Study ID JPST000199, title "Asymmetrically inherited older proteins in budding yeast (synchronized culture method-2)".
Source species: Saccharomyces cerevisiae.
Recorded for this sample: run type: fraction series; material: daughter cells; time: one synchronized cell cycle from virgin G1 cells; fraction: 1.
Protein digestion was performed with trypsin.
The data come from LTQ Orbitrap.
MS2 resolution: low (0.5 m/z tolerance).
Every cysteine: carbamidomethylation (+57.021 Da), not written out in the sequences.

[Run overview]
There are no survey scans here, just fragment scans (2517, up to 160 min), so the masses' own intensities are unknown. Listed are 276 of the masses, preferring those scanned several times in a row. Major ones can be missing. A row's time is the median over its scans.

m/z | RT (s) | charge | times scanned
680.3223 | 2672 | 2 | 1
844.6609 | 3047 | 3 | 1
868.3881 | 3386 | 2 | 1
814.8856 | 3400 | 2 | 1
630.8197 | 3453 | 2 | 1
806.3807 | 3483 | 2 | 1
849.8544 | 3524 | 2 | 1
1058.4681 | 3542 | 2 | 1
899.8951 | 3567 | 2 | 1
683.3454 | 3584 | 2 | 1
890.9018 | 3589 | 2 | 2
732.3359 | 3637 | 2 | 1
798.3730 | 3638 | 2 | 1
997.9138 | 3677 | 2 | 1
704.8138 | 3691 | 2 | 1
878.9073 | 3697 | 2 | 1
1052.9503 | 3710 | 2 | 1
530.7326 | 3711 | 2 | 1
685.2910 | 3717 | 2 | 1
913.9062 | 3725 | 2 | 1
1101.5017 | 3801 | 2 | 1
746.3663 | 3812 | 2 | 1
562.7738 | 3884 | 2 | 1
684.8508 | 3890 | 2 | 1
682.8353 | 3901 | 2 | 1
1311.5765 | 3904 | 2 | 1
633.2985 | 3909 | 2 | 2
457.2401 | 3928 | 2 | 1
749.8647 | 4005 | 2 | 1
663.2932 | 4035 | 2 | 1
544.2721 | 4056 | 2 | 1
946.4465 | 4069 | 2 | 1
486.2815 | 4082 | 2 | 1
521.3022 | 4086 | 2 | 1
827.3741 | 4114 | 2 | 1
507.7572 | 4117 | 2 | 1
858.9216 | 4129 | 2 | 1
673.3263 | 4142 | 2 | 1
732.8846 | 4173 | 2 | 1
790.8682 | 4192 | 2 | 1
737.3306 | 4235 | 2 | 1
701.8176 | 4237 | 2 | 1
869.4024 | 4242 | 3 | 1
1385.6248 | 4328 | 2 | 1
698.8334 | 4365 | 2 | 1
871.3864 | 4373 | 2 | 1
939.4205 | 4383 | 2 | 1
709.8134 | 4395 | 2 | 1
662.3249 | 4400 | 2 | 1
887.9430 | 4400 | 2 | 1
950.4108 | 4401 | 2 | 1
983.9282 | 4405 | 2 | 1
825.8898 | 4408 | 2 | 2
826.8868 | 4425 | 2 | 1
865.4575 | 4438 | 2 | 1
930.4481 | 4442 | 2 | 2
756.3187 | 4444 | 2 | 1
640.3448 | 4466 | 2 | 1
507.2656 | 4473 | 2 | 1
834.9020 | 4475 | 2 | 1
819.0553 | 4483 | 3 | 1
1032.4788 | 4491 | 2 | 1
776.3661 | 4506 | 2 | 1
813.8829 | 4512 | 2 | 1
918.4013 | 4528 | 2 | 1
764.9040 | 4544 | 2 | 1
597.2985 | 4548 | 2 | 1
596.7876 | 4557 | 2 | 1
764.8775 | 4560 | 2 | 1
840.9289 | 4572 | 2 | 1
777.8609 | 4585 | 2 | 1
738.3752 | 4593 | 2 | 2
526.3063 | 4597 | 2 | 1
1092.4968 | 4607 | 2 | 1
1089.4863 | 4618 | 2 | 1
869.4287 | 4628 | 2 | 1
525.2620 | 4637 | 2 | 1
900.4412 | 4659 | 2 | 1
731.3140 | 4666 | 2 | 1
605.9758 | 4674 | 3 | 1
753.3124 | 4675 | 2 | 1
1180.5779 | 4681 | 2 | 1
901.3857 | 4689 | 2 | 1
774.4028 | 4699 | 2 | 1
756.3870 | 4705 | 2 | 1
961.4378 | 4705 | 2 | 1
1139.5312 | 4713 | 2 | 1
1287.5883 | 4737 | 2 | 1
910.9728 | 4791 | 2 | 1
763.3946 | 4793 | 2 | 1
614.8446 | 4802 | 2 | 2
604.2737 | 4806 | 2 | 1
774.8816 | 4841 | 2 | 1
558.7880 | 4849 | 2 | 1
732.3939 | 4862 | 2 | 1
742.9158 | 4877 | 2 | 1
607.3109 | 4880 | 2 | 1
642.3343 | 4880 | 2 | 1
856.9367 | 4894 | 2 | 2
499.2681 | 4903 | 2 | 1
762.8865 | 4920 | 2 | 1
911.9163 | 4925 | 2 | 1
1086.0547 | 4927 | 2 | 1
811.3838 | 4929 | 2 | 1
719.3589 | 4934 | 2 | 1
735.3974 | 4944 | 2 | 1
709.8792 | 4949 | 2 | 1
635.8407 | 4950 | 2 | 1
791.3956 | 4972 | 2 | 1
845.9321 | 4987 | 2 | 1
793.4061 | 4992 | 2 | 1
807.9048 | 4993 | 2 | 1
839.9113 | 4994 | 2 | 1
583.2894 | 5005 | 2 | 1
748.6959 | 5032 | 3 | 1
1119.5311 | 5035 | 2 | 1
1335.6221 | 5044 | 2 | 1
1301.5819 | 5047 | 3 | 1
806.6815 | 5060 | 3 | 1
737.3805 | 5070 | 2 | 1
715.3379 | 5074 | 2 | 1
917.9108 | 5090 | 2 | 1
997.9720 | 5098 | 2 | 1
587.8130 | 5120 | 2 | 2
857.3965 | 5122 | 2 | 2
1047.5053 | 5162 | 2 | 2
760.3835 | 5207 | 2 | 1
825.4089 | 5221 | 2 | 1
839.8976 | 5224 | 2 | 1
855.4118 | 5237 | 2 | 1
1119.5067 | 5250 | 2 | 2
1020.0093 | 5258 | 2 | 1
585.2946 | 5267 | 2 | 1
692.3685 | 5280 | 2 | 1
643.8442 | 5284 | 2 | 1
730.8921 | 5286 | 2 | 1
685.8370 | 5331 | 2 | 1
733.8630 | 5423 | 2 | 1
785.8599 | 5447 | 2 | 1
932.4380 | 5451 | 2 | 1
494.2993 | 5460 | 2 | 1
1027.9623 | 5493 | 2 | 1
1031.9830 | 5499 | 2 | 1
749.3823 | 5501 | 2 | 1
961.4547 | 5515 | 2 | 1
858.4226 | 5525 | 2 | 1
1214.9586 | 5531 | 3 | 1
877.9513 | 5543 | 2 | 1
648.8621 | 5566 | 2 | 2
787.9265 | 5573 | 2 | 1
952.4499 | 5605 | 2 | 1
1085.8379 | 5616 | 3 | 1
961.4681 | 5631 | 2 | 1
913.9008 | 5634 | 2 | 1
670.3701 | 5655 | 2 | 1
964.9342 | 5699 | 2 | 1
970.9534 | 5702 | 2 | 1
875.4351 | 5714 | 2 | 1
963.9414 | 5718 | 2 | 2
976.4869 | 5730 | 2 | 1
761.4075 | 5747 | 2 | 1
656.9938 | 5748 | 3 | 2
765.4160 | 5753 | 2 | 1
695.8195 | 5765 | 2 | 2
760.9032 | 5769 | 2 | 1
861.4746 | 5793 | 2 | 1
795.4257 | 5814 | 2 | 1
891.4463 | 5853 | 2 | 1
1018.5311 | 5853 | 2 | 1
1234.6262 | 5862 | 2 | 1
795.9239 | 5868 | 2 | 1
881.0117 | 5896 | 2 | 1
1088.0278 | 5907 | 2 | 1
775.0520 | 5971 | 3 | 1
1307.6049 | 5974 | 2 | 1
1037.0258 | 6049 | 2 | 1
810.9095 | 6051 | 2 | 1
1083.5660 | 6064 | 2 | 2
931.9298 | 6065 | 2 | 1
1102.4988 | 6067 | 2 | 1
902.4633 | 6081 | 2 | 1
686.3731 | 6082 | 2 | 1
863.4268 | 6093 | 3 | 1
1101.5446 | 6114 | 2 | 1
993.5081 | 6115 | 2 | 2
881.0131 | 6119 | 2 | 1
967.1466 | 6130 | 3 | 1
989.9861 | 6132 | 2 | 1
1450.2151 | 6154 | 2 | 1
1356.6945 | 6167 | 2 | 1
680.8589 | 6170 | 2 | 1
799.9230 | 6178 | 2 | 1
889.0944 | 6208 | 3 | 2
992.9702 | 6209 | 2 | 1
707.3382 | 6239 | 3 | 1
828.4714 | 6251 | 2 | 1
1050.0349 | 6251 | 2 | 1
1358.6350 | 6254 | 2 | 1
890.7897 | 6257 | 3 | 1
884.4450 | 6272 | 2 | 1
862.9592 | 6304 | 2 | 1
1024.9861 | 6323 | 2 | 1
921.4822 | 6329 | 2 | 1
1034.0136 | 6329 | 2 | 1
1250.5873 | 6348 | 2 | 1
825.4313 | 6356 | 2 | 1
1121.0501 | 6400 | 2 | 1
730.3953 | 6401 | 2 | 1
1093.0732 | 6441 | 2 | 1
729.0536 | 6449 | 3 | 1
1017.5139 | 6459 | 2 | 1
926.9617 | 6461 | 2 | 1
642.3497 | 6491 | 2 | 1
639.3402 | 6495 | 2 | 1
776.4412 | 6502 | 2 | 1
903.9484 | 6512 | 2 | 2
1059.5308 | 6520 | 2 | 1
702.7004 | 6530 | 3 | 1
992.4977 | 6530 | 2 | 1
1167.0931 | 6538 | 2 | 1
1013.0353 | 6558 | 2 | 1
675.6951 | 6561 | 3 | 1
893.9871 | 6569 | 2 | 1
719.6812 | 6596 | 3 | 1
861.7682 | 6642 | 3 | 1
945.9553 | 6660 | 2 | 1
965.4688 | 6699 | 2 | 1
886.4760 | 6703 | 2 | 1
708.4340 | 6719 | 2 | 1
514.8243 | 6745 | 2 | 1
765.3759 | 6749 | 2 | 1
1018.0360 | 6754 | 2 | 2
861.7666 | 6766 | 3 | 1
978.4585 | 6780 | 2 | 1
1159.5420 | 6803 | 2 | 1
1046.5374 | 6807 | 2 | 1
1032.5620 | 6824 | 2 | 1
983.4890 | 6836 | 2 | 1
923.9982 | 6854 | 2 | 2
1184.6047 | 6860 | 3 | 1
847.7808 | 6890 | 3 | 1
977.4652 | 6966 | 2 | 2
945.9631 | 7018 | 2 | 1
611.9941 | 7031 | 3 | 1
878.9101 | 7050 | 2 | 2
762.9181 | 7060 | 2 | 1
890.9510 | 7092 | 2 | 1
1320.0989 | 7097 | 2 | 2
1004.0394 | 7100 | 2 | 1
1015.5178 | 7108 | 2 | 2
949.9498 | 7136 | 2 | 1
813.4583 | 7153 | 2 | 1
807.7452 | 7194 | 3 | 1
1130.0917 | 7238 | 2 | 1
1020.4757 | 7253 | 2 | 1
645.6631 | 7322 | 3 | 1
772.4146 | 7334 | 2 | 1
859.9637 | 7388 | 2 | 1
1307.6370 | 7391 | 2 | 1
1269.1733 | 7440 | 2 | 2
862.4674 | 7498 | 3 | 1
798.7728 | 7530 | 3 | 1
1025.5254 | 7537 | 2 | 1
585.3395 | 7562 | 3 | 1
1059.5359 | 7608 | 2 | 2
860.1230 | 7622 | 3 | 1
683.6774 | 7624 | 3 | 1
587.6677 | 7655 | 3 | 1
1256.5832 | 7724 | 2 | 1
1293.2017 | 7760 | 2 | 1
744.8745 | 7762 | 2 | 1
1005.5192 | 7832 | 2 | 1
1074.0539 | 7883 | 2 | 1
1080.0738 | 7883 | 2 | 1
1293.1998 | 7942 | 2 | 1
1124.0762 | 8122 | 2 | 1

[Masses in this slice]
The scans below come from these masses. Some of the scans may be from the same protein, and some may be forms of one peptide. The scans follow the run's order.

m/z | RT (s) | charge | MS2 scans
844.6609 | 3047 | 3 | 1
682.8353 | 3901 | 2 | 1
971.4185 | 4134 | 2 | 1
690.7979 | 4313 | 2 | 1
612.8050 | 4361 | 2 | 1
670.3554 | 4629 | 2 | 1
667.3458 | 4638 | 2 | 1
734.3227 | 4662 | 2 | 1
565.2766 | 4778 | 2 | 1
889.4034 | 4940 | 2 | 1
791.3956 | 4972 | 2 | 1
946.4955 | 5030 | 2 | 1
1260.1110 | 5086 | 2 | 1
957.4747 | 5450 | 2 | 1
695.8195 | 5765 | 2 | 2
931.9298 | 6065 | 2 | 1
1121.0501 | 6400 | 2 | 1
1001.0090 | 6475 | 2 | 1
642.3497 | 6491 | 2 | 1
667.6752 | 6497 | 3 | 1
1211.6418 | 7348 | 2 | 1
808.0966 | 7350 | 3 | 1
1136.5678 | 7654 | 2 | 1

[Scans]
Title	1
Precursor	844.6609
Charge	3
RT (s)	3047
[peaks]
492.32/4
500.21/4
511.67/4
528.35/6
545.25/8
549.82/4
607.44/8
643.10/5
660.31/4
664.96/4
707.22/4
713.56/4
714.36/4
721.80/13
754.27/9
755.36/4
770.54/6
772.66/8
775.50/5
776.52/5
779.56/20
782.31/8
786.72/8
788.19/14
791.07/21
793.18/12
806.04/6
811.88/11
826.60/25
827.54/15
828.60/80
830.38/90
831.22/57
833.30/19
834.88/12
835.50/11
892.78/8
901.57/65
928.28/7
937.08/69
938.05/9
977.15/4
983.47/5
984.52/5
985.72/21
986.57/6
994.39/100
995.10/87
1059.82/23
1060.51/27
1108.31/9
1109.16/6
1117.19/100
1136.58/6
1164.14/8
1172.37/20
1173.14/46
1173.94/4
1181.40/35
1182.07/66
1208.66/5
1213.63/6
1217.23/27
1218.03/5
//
Suggested sequence: VAENMDADEDNDDDNDNEHINK (99%)
Source protein: Serine/threonine-protein kinase STE20 (STE20, Q03497)
Matched peaks: y_6 (754.27), y_8 (983.47), y_8(2+) (492.32), y_9(2+) (549.82), y_10 (1213.63), y_10(2+) (607.44), y_11(2+) (664.96), y_12(2+) (721.80), y_13(2+) (779.56), y_15(2+) (901.57), y_16(2+) (937.08), y_17(2+) (994.39), y_18(2+) (1059.82), y_19(2+) (1117.19), y_20(2+) (1181.40), y_20(3+) (788.19), y_21(2+) (1217.23), y_21(3+) (811.88), b_5 (545.25), b_14(2+) (775.50), b_20(2+) (1136.58), y_14-18(2+) (834.88), y_6 13C (755.36)

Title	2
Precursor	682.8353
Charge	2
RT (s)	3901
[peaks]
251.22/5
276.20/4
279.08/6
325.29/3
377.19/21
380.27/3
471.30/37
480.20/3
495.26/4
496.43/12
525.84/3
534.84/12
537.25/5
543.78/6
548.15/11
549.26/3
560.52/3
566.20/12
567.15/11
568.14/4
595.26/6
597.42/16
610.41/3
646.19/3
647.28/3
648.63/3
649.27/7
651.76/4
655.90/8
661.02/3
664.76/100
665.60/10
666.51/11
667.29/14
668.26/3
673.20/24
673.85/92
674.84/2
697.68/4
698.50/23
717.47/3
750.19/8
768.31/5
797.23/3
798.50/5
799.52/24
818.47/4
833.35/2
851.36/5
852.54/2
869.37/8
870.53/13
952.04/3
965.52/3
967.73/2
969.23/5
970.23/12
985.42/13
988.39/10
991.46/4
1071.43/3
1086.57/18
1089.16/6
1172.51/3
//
Suggested sequence: DYTDATTTLTTR[+6.0201] (99%)
Source protein: DNA replication licensing factor MCM3 (MCM3, P24279)
Matched peaks: y_4 (496.43), y_5 (597.42), y_6 (698.50), y_7 (799.52), y_8 (870.53), y_9 (985.42), y_10 (1086.57), y_10(2+) (543.78), b_2 (279.08), b_3 (380.27), b_4 (495.26), b_5 (566.20), b_6 (667.29), b_7 (768.31), b_8 (869.37), y_10-18(2+) (534.84), b_5-18 (548.15), b_6-18 (649.27), b_8-18 (851.36), a_2 (251.22), precursor-18(2+) (673.85), b_5-18 13C (549.26), b_6 13C (668.26)

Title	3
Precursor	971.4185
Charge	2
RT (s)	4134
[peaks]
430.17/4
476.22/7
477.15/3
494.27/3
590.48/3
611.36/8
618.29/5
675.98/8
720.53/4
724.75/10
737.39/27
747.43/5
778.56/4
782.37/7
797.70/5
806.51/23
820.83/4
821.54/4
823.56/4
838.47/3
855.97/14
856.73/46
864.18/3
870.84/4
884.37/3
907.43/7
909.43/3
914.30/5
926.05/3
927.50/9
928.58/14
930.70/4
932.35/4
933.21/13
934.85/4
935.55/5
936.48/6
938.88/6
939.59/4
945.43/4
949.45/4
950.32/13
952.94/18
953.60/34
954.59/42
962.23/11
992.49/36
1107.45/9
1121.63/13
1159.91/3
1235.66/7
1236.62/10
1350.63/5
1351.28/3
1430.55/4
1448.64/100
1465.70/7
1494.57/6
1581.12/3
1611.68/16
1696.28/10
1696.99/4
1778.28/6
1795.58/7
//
Suggested sequence: NSEYPDDEPIGNYSDVK (99%)
Source protein: Helicase SEN1 (SEN1, Q00416)
Matched peaks: y_5 (611.36), y_7 (782.37), y_9 (992.49), y_10 (1121.63), y_11 (1236.62), y_13 (1448.64), y_13(2+) (724.75), y_14 (1611.68), y_14(2+) (806.51), y_15(2+) (870.84), y_16(2+) (914.30), b_4 (494.27), b_8 (950.32), b_13 (1494.57), b_16 (1795.58), y_4-18 (430.17), y_13-18 (1430.55), b_4-18 (476.22), b_8-18 (932.35), b_8-17 (933.21), precursor-18(2+) (962.23)

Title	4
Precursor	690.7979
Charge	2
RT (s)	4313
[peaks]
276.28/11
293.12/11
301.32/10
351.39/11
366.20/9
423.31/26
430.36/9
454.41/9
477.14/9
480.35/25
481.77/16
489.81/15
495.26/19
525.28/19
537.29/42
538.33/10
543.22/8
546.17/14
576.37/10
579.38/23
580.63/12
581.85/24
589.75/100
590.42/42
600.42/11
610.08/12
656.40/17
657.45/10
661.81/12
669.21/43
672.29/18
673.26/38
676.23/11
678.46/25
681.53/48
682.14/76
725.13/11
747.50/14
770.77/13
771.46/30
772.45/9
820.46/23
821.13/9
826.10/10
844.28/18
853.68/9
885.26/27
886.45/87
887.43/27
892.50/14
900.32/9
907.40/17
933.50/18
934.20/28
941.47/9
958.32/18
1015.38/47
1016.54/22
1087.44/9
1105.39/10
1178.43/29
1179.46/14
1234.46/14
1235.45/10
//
Suggested sequence: SDYEDDLNFEK[+6.0201] (99%)
Source protein: Myosin tail region-interacting protein MTI1 (BBC1, P47068)
Matched peaks: y_4 (543.22), y_5 (656.40), y_6 (771.46), y_7 (886.45), y_8 (1015.38), y_9 (1178.43), y_9(2+) (589.75), b_3 (366.20), b_4 (495.26), b_5 (610.08), b_6 (725.13), y_4-18 (525.28), b_4-18 (477.14), b_7-18 (820.46), precursor-18(2+) (682.14), y_6 13C (772.45), y_7 13C (887.43), y_8 13C (1016.54), y_9 13C (1179.46)

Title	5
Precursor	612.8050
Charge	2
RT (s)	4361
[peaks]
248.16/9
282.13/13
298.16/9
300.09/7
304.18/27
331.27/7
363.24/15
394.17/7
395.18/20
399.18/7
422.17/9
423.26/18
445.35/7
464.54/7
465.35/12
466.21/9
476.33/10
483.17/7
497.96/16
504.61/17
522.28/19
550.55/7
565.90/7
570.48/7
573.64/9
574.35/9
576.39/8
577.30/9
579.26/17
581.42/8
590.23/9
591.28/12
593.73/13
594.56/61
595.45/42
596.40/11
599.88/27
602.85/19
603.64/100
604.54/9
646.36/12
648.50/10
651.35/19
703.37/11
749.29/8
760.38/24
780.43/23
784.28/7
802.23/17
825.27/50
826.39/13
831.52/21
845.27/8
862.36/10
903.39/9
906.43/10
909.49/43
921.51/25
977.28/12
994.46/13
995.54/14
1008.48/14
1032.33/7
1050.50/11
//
Suggested sequence: DTVEEEVLER[+6.0201] (99%)
Source protein: Chromo domain-containing protein 1 (CHD1, P32657)
Matched peaks: y_3 (423.26), y_4 (522.28), y_5 (651.35), y_6 (780.43), y_7 (909.49), y_8 (1008.48), b_4 (445.35), b_5 (574.35), b_6 (703.37), b_7 (802.23), b_3-18 (298.16), b_7-18 (784.28), precursor-18(2+) (603.64)

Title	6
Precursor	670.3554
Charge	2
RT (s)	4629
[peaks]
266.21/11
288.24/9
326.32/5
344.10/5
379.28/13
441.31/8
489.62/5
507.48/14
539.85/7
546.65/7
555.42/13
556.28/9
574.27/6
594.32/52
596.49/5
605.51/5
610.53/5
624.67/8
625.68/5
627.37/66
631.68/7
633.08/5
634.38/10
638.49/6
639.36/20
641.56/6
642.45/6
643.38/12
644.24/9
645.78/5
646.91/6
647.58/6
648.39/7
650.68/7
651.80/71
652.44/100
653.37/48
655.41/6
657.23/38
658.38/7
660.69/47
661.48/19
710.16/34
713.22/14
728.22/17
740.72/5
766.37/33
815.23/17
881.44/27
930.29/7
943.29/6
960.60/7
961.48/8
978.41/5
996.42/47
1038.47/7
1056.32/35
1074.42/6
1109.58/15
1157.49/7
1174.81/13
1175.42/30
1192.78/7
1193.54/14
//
Suggested sequence: ETIDDTASQILK[+6.0201] (99%)
Source protein: NADPH-dependent methylglyoxal reductase GRE2 (GRE2, Q12068)
Matched peaks: y_2 (266.21), y_3 (379.28), y_4 (507.48), y_5 (594.32), y_7 (766.37), y_8 (881.44), y_8(2+) (441.31), y_9 (996.42), y_10 (1109.58), y_10(2+) (555.42), b_3 (344.10), b_5 (574.27), b_9 (961.48), b_10 (1074.42), y_6-17 (648.39), y_9-18 (978.41), y_11-17 (1193.54), b_6-18 (657.23), b_7-18 (728.22), b_8-18 (815.23), b_9-18 (943.29), b_6-18 13C (658.38)

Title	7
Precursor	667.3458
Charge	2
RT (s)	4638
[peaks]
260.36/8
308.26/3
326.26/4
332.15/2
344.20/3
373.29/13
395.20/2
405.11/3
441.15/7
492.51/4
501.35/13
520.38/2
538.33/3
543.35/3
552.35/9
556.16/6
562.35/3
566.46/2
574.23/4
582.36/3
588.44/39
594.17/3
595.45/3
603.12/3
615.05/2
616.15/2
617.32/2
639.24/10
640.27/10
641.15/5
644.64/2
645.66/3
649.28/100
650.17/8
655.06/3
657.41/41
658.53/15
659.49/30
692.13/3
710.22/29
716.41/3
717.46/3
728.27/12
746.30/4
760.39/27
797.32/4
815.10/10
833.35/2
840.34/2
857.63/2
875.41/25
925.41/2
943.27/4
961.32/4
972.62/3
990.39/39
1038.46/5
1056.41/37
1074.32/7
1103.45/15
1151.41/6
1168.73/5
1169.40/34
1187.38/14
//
Against scan 6, the neutral mass is about 6.02 Da lighter. Shared peaks include that scan's b_3, b_5, b_9 and b_10. Moved by the same mass: scan 6's y_3 to 373.29, y_4 to 501.35, y_5 to 588.44, y_7 to 760.39, y_8 to 875.41.
Suggested sequence: ETIDDTASQILK (99%)
Source protein: NADPH-dependent methylglyoxal reductase GRE2 (GRE2, Q12068)
Matched peaks: y_3 (373.29), y_4 (501.35), y_5 (588.44), y_6 (659.49), y_7 (760.39), y_8 (875.41), y_9 (990.39), y_10 (1103.45), y_10(2+) (552.35), b_3 (344.20), b_5 (574.23), b_7 (746.30), b_8 (833.35), b_9 (961.32), b_10 (1074.32), b_11 (1187.38), b_3-18 (326.26), b_4-18 (441.15), b_5-18 (556.16), b_7-18 (728.27), b_8-18 (815.10), b_9-18 (943.27), b_10-18 (1056.41), b_11-18 (1169.40)

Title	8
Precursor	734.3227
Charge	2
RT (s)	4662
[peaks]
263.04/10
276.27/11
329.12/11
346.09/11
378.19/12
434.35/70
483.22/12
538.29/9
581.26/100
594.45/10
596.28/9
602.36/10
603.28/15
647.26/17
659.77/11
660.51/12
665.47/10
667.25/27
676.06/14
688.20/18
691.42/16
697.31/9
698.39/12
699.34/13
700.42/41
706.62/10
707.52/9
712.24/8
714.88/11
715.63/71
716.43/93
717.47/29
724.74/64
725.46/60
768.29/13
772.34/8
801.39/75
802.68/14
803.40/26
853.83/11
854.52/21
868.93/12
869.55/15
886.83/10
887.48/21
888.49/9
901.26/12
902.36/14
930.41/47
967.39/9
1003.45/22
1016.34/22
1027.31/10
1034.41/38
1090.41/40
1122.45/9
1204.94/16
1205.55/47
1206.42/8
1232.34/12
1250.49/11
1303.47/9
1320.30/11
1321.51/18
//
Suggested sequence: FDDCETLFSEAK[+6.0201] (99%)
Source protein: Mitochondrial import receptor subunit TOM70 (TOM70, P07213)
Matched peaks: y_6 (700.42), y_7 (801.39), y_8 (930.41), y_9 (1090.41), y_10 (1205.55), y_10(2+) (603.28), b_2 (263.04), b_3 (378.19), b_4 (538.29), b_5 (667.25), b_6 (768.29), y_11-17 (1303.47), precursor-18(2+) (725.46), y_10 13C (1206.42)

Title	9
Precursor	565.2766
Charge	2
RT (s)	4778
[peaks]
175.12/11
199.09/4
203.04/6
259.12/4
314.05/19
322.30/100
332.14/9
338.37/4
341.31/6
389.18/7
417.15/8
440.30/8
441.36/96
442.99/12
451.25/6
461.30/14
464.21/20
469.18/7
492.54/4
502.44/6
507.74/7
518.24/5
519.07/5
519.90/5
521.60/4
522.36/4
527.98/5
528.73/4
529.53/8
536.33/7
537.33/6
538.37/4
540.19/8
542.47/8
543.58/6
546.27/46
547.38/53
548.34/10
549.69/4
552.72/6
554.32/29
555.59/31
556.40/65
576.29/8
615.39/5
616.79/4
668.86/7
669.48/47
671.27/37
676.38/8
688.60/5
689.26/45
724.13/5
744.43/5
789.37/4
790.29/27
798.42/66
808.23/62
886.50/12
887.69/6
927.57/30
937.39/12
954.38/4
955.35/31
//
Suggested sequence: DSEEDILFR[+6.0201] (99%)
Source protein: Nucleolar GTP-binding protein 2 (NOG2, P53742)
Matched peaks: y_3 (441.36), y_4 (554.32), y_5 (669.48), y_6 (798.42), y_7 (927.57), y_7(2+) (464.21), b_2 (203.04), b_3 (332.14), b_4 (461.30), b_5 (576.29), b_6 (689.26), b_3-18 (314.05), b_6-18 (671.27), a_2 (175.12), precursor-18(2+) (556.40)

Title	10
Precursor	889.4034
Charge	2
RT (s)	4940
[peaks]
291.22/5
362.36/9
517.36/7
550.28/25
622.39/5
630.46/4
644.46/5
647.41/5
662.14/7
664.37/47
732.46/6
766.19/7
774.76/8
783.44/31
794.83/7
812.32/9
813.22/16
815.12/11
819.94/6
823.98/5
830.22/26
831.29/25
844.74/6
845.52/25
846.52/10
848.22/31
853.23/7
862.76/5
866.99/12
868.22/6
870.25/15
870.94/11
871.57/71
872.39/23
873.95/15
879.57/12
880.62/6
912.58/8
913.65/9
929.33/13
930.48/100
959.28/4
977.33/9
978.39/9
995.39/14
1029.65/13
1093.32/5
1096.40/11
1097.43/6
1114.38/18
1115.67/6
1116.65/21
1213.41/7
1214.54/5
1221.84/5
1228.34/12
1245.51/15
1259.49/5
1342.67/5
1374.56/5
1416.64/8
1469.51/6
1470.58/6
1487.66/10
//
Suggested sequence: DNSSEESVFLNGMAGSK[+6.0201] (90%)
Source protein: Phosphoribosylformylglycinamidine synthase (ADE6, P38972)
Matched peaks: y_8 (783.44), y_9 (930.48), y_10 (1029.65), y_11 (1116.65), y_12 (1245.51), y_13 (1374.56), b_6 (662.14), b_8 (848.22), b_9 (995.39), y_9-18 (912.58), b_8-18 (830.22), b_9-18 (977.33), b_9-17 (978.39)

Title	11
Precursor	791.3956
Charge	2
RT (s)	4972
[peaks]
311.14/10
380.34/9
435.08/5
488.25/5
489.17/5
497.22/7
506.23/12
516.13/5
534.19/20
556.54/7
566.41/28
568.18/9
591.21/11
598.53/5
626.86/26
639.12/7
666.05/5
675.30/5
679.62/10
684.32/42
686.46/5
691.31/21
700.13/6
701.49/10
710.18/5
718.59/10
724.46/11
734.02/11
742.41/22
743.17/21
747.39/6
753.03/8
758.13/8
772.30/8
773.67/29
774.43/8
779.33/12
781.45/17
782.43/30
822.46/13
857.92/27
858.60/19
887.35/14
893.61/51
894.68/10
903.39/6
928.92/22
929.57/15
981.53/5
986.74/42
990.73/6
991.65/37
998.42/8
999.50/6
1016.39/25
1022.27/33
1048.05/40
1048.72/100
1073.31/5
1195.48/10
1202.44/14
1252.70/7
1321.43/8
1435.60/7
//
Suggested sequence: DVDGFGPTNIGELNK[+6.0201] (99%)
Source protein: C-1-tetrahydrofolate synthase, cytoplasmic (ADE3, P07245)
Matched peaks: y_3 (380.34), y_5 (566.41), y_6 (679.62), y_9 (991.65), y_10 (1048.72), y_11 (1195.48), y_11(2+) (598.53), y_12 (1252.70), y_12(2+) (626.86), y_13(2+) (684.32), y_14(2+) (734.02), b_5 (534.19), b_6 (591.21), b_9 (903.39), b_10 (1016.39), b_11 (1073.31), b_12 (1202.44), b_10-18 (998.42), a_5 (506.23), precursor-18(2+) (782.43)

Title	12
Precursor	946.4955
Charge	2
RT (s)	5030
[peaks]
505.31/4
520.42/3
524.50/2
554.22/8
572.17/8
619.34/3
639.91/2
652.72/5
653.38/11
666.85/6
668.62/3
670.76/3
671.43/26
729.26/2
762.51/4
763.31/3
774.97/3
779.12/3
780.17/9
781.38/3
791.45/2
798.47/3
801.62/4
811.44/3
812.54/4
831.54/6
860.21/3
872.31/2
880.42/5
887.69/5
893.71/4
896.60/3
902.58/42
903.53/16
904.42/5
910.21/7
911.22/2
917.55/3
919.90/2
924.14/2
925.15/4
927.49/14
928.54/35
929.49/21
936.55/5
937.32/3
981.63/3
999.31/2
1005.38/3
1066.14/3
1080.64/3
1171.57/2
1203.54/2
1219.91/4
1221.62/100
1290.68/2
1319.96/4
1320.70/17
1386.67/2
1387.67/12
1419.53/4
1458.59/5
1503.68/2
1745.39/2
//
Suggested sequence: TEIEVVPLTEEEQIEK[+6.0201] (99%)
Source protein: 27S pre-rRNA (guanosine(2922)-2'-O)-methyltransferase (SPB1, P25582)
Matched peaks: y_10 (1221.62), y_11 (1320.70), y_13(2+) (774.97), y_14(2+) (831.54), b_5 (572.17), b_6 (671.43), y_4-18 (505.31), y_10-18 (1203.54), b_5-18 (554.22), b_6-18 (653.38)

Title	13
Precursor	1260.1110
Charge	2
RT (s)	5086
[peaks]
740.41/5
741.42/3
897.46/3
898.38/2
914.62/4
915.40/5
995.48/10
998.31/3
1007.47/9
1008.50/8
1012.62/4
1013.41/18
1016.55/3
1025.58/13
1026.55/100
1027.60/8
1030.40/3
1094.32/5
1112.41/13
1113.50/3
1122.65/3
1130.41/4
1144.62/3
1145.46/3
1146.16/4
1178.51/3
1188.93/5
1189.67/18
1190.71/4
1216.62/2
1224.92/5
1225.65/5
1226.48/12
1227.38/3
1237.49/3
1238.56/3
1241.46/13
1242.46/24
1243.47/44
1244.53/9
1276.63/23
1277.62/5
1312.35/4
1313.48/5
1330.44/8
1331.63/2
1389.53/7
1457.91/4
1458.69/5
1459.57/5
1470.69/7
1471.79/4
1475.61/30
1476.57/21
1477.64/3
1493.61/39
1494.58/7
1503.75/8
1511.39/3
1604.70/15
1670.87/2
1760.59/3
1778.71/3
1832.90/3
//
Suggested sequence: DISNQEDITNISYPSSSDSVLTK[+6.0201] (90%)
Source protein: Small ribosomal subunit protein uS11m (MRPS18, P42847)
Matched peaks: y_10 (1026.55), y_11 (1189.67), y_12 (1276.63), y_13 (1389.53), y_14 (1503.75), y_15 (1604.70), y_17 (1832.90), y_21(2+) (1146.16), b_8 (915.40), b_9 (1016.55), b_10 (1130.41), b_11 (1243.47), b_12 (1330.44), b_13 (1493.61), b_8-18 (897.46), b_9-18 (998.31), b_10-18 (1112.41), b_11-18 (1225.65), b_11-17 (1226.48), b_12-17 (1313.48), b_13-18 (1475.61), y_10 13C (1027.60), y_11 13C (1190.71), b_11-17 13C (1227.38), b_11 13C (1244.53), y_12 13C (1277.62), b_12 13C (1331.63), b_13 13C (1494.58)

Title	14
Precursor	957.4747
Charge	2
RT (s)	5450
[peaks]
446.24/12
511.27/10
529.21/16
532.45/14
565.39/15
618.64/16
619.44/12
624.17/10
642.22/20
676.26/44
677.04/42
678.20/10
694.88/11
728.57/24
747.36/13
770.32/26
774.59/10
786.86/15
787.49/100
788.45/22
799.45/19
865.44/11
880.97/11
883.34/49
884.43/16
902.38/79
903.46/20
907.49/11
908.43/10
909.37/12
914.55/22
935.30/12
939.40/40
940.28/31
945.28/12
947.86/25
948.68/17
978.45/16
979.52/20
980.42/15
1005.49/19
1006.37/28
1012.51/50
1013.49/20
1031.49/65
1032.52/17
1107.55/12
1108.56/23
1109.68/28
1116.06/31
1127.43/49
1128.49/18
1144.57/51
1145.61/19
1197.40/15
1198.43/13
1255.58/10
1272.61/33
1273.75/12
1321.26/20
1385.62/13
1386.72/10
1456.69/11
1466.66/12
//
Suggested sequence: SDALAALQIEDPSADELR (90%)
Source protein: Ribosome-associated molecular chaperone SSB2 (SSB2, P40150) (or a close relative)
Matched peaks: y_4 (532.45), y_7 (787.49), y_8 (902.38), y_9 (1031.49), y_10 (1144.57), y_11 (1272.61), y_12 (1385.62), y_13 (1456.69), b_6 (529.21), b_7 (642.22), b_8 (770.32), b_9 (883.34), b_10 (1012.51), b_11 (1127.43), y_11-17 (1255.58), b_6-18 (511.27), b_7-18 (624.17), b_9-18 (865.44), y_7 13C (788.45), b_9 13C (884.43), y_8 13C (903.46), b_10 13C (1013.49), y_9 13C (1032.52), b_11 13C (1128.49), y_10 13C (1145.61), y_11 13C (1273.75), y_12 13C (1386.72)

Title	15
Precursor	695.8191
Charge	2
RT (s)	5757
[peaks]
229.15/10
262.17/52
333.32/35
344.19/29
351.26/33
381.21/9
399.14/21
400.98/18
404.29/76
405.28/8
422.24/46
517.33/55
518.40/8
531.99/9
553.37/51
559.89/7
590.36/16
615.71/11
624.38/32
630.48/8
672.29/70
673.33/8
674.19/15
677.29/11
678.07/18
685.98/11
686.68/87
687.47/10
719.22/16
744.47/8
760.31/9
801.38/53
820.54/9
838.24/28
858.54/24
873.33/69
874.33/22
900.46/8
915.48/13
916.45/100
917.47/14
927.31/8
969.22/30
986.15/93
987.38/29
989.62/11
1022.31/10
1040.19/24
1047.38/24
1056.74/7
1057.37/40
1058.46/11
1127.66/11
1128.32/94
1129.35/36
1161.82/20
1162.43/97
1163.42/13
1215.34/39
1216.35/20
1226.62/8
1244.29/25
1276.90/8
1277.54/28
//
Suggested sequence: IDDMDELMAGFK[+6.0201] (99%)
Source protein: Asparagine--tRNA ligase, cytoplasmic (DED81, P38707)
Matched peaks: y_6 (672.29), y_7 (801.38), y_8 (916.45), y_9 (1047.38), y_10 (1162.43), y_11 (1277.54), b_2 (229.15), b_3 (344.19), b_6 (719.22), y_11-18(2+) (630.48), precursor-18(2+) (686.68), y_6 13C (673.33), y_8 13C (917.47), y_10 13C (1163.42)

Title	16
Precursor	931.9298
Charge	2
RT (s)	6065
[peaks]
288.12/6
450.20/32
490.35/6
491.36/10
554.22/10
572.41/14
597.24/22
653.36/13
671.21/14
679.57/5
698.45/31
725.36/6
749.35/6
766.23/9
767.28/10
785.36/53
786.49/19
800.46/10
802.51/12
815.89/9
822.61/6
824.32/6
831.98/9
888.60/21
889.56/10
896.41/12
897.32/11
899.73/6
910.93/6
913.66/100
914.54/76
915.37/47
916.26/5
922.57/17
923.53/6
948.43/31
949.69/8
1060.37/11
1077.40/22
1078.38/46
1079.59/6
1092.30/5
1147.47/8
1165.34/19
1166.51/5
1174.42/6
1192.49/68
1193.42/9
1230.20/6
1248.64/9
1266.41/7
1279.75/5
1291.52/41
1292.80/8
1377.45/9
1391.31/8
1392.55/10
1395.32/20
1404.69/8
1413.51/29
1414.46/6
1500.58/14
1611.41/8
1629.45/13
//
Suggested sequence: SLEEIVDEYSTFSESK (99%)
Source protein: NADP-specific glutamate dehydrogenase 2 (GDH3, P39708)
Matched peaks: y_4 (450.20), y_5 (597.24), y_6 (698.45), y_7 (785.36), y_8 (948.43), y_9 (1077.40), y_10 (1192.49), y_11 (1291.52), y_12 (1404.69), y_14(2+) (831.98), y_15(2+) (888.60), b_5 (572.41), b_6 (671.21), b_9 (1078.38), b_10 (1165.34), b_11 (1266.41), b_12 (1413.51), b_13 (1500.58), y_10-18 (1174.42), b_5-18 (554.22), b_6-18 (653.36), b_10-18 (1147.47), y_7-18 or y_13(2+) (767.28), y_9-17 or b_9-18 (1060.37), y_7 13C (786.49), b_10 13C (1166.51), y_10 13C (1193.42), b_12 13C (1414.46)

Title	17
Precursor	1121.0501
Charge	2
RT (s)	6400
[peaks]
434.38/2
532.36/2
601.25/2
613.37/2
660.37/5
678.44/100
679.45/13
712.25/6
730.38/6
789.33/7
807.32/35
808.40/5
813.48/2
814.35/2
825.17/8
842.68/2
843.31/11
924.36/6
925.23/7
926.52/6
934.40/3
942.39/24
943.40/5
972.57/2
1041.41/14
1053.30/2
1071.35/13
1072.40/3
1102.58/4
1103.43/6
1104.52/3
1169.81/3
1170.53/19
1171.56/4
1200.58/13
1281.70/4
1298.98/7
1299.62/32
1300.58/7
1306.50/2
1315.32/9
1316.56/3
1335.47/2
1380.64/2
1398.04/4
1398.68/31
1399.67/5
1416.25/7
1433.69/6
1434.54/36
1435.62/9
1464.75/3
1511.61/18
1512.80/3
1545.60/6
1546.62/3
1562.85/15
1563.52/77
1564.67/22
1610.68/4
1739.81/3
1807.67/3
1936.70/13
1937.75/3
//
Suggested sequence: EMIQEVIVEEDLEPFEASK[+6.0201] (99%)
Source protein: Fatty acid synthase subunit alpha (FAS2, P19097)
Matched peaks: y_7 (813.48), y_8 (926.52), y_9 (1041.41), y_10 (1170.53), y_11 (1299.62), y_12 (1398.68), y_13 (1511.61), y_14 (1610.68), y_15 (1739.81), y_16(2+) (934.40), b_6 (730.38), b_7 (843.31), b_8 (942.39), b_9 (1071.35), b_10 (1200.58), b_11 (1315.32), y_12-18 (1380.64), b_6-18 (712.25), b_7-18 (825.17), b_8-18 (924.36), b_9-18 (1053.30), b_8 13C (943.40), b_9 13C (1072.40), y_10 13C (1171.56), y_11 13C (1300.58), y_12 13C (1399.67), y_13 13C (1512.80)

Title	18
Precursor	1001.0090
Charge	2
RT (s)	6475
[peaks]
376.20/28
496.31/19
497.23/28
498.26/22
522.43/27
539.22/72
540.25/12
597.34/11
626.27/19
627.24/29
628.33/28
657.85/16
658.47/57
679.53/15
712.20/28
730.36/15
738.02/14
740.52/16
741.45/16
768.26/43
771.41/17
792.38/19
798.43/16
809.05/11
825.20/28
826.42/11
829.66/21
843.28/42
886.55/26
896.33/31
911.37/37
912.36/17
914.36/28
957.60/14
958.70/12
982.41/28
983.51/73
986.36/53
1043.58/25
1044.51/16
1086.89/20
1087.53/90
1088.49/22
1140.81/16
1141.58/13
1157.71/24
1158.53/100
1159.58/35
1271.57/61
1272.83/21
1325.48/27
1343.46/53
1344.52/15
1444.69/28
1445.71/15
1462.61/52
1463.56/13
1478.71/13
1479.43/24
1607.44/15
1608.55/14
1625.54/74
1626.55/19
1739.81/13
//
Suggested sequence: SSVIDDIIASNDILYNDK[+6.0201] (90%)
Source protein: Inositol-3-phosphate synthase (INO1, P11986)
Matched peaks: y_5 (658.47), y_6 (771.41), y_7 (886.55), y_9 (1087.53), y_10 (1158.53), y_11 (1271.57), y_17(2+) (957.60), b_7 (730.36), b_8 (843.28), b_9 (914.36), b_13 (1343.46), y_8-18 (982.41), b_7-18 (712.20), b_8-18 (825.20), b_9-18 (896.33), b_13-18 (1325.48), b_10-18 or y_8-17 (983.51), y_9 13C (1088.49), y_10 13C (1159.58), b_13 13C (1344.52)

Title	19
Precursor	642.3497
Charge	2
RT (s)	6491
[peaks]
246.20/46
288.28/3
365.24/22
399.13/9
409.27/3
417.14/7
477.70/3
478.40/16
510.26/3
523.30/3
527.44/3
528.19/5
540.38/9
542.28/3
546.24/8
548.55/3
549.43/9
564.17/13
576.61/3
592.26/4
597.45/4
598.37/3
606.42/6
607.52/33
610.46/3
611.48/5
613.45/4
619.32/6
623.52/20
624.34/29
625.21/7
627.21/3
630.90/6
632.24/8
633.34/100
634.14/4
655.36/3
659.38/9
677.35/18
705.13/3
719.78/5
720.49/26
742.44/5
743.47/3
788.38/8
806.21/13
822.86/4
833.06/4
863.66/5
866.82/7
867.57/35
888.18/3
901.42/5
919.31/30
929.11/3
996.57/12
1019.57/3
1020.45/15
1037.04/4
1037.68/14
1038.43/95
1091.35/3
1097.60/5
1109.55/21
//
Suggested sequence: DATEFIEILAR[+6.0201] (99%)
Source protein: Nucleolar GTP-binding protein 2 (NOG2, P53742)
Matched peaks: y_3 (365.24), y_4 (478.40), y_5 (607.52), y_6 (720.49), y_7 (867.57), y_8 (996.57), y_9 (1097.60), y_9(2+) (549.43), b_4 (417.14), b_5 (564.17), b_6 (677.35), b_8 (919.31), y_9-18(2+) (540.38), b_4-18 (399.13), b_5-18 (546.24), b_6-18 (659.38), b_7-18 (788.38), b_8-18 (901.42), precursor-18(2+) (633.34)

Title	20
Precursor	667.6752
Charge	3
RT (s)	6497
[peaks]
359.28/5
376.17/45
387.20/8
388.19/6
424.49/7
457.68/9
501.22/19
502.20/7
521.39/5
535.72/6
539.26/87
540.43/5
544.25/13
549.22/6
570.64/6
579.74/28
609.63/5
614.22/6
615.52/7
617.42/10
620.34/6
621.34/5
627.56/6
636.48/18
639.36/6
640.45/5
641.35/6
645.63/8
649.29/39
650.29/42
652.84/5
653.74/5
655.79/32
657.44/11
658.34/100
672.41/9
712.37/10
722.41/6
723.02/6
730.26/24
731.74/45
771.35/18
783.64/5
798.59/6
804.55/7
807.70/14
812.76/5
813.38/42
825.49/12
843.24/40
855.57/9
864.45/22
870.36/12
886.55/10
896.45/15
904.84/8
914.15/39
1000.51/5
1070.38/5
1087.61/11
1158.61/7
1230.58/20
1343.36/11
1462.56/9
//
The same neutral mass as scan 18, at another charge and at about the same time. Shared peaks include that scan's b_7, b_8, b_13, y_5, y_6, y_7, y_9 and y_10.
Suggested sequence: SSVIDDIIASNDILYNDK[+6.0201] (99%)
Source protein: Inositol-3-phosphate synthase (INO1, P11986)
Matched peaks: y_5 (658.34), y_6 (771.35), y_7 (886.55), y_8 (1000.51), y_9 (1087.61), y_9(2+) (544.25), y_10 (1158.61), y_10(2+) (579.74), y_11(2+) (636.48), y_14(2+) (807.70), y_15(2+) (864.45), y_16(2+) (914.15), b_4 (387.20), b_6 (617.42), b_7 (730.26), b_8 (843.24), b_9(2+) (457.68), b_10(2+) (501.22), b_12 (1230.58), b_13 (1343.36), b_13(2+) (672.41), y_15-18(2+) (855.57), b_7-18 (712.37), b_8-18 (825.49), b_9-18 (896.45), b_11-18(2+) (549.22)

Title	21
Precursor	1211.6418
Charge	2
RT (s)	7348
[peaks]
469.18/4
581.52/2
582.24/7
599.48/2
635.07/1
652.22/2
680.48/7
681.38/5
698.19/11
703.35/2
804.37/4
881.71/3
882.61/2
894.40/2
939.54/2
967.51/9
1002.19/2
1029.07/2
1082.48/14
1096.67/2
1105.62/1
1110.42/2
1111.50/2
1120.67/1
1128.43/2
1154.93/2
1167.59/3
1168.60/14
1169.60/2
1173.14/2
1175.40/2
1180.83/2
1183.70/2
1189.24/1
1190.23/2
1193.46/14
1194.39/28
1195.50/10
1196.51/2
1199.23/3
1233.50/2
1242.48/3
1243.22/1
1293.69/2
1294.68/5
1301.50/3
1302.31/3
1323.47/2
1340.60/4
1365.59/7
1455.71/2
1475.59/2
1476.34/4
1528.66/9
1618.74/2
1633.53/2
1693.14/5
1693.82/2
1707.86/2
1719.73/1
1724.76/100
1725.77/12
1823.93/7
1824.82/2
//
Suggested sequence: QIEDLVPVYAVLDYTNSEIIK (99%)
Source protein: Acetolactate synthase small subunit, mitochondrial (ILV6, P25605)
Matched peaks: y_6 (703.35), y_7 (804.37), y_8 (967.51), y_9 (1082.48), y_10 (1195.50), y_11 (1294.68), y_12 (1365.59), y_13 (1528.66), y_15 (1724.76), y_16 (1823.93), b_6 (698.19), b_8 (894.40), b_10 (1128.43), b_12 (1340.60), b_13 (1455.71), b_14 (1618.74), b_15 (1719.73), b_4-17 (469.18), b_5-17 (582.24), b_12-17 (1323.47), y_10 13C (1196.51), y_15 13C (1725.77), y_16 13C (1824.82)

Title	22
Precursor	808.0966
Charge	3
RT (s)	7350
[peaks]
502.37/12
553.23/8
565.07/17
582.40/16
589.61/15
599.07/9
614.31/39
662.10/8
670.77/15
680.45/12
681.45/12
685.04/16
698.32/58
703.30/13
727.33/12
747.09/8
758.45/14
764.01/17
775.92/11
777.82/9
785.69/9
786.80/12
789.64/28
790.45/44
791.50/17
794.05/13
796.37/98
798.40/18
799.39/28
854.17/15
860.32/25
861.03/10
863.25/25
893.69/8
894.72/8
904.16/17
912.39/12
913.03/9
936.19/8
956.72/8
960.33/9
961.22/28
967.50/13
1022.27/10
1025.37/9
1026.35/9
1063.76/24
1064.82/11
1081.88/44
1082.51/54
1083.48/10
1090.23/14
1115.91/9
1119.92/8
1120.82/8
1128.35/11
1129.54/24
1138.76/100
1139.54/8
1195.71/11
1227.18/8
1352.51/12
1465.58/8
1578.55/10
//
Same neutral mass as scan 21, at another charge and at about the same time. Recurring here: scan 21's b_6, y_6, y_8, y_9 and y_10.
Suggested sequence: QIEDLVPVYAVLDYTNSEIIK (99%)
Source protein: Acetolactate synthase small subunit, mitochondrial (ILV6, P25605)
Matched peaks: y_4 (502.37), y_6 (703.30), y_8 (967.50), y_9 (1082.51), y_10 (1195.71), y_15(2+) (863.25), y_16(2+) (912.39), b_6 (698.32), b_10(2+) (565.07), b_11(2+) (614.31), b_12(2+) (670.77), b_15(2+) (860.32), b_17(2+) (961.22), b_18(2+) (1025.37), b_19(2+) (1081.88), b_20(2+) (1138.76), b_12-18(2+) (662.10), b_20-18(2+) (1129.54), y_9 13C (1083.48)

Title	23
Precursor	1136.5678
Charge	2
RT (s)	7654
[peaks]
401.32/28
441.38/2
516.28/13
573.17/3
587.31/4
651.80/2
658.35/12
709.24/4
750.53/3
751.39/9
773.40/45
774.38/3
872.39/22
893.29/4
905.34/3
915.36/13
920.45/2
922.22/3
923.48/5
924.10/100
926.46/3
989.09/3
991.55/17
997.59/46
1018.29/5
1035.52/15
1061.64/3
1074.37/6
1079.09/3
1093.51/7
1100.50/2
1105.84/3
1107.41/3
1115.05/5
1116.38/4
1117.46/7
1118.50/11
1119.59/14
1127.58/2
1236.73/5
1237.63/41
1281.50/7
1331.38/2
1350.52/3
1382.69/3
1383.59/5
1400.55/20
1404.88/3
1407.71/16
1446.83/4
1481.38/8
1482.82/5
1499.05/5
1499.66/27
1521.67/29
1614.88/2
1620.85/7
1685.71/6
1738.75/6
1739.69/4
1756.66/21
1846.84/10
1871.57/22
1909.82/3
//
Suggested sequence: DYFPEVNGIVFLVDAADPER[+6.0201] (90%)
Source protein: Small COPII coat GTPase SAR1 (SAR1, P20606)
Matched peaks: y_9 (991.55), y_11 (1237.63), y_12 (1350.52), y_13 (1407.71), y_14 (1521.67), y_15 (1620.85), y_17 (1846.84), y_17(2+) (924.10), y_18(2+) (997.59), y_19(2+) (1079.09), b_6 (751.39), b_8 (922.22), b_9 (1035.52), b_11 (1281.50), b_8-17 (905.34), b_9-17 (1018.29), b_10-18 (1116.38), b_10-17 (1117.46), y_17-18(2+) or y_17-17(2+) (915.36), precursor-18(2+) (1127.58)

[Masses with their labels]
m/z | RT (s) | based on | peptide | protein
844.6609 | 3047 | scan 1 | VAENMDADEDNDDDNDNEHINK | STE20
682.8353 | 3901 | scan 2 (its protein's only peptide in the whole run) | DYTDATTTLTTR[+6.0201] | MCM3 (rests on one peptide)
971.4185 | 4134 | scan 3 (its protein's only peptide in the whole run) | NSEYPDDEPIGNYSDVK | SEN1 (rests on one peptide)
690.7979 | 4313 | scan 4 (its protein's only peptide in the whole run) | SDYEDDLNFEK[+6.0201] | BBC1 (rests on one peptide)
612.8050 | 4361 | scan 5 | DTVEEEVLER[+6.0201] | CHD1
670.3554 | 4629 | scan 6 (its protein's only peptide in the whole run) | ETIDDTASQILK[+6.0201] | GRE2 (rests on one peptide)
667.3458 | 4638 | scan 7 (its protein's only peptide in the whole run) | ETIDDTASQILK | GRE2 (rests on one peptide)
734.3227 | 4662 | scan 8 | FDDCETLFSEAK[+6.0201] | TOM70
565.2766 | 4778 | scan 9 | DSEEDILFR[+6.0201] | NOG2
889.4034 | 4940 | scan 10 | DNSSEESVFLNGMAGSK[+6.0201] | ADE6
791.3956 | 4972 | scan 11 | DVDGFGPTNIGELNK[+6.0201] | ADE3
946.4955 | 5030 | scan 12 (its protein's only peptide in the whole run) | TEIEVVPLTEEEQIEK[+6.0201] | SPB1 (rests on one peptide)
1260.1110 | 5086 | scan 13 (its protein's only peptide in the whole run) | DISNQEDITNISYPSSSDSVLTK[+6.0201] | MRPS18 (rests on one peptide)
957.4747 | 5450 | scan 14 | SDALAALQIEDPSADELR | SSB2 (or a close relative)
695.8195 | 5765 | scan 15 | IDDMDELMAGFK[+6.0201] | DED81
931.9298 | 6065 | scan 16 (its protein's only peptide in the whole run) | SLEEIVDEYSTFSESK | GDH3 (rests on one peptide)
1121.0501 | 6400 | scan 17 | EMIQEVIVEEDLEPFEASK[+6.0201] | FAS2
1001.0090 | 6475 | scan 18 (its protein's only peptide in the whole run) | SSVIDDIIASNDILYNDK[+6.0201] | INO1 (rests on one peptide)
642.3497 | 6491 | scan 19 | DATEFIEILAR[+6.0201] | NOG2
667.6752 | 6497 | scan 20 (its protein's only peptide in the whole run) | SSVIDDIIASNDILYNDK[+6.0201] | INO1 (rests on one peptide)
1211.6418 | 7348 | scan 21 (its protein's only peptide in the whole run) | QIEDLVPVYAVLDYTNSEIIK | ILV6 (rests on one peptide)
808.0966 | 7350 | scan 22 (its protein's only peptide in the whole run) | QIEDLVPVYAVLDYTNSEIIK | ILV6 (rests on one peptide)
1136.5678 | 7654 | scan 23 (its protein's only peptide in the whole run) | DYFPEVNGIVFLVDAADPER[+6.0201] | SAR1 (rests on one peptide)

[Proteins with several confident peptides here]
- Scans 9 and 19: 2 peptides of Nucleolar GTP-binding protein 2 (NOG2, P53742). These scans cover residues 377-385 and 423-433 of its 486 residues.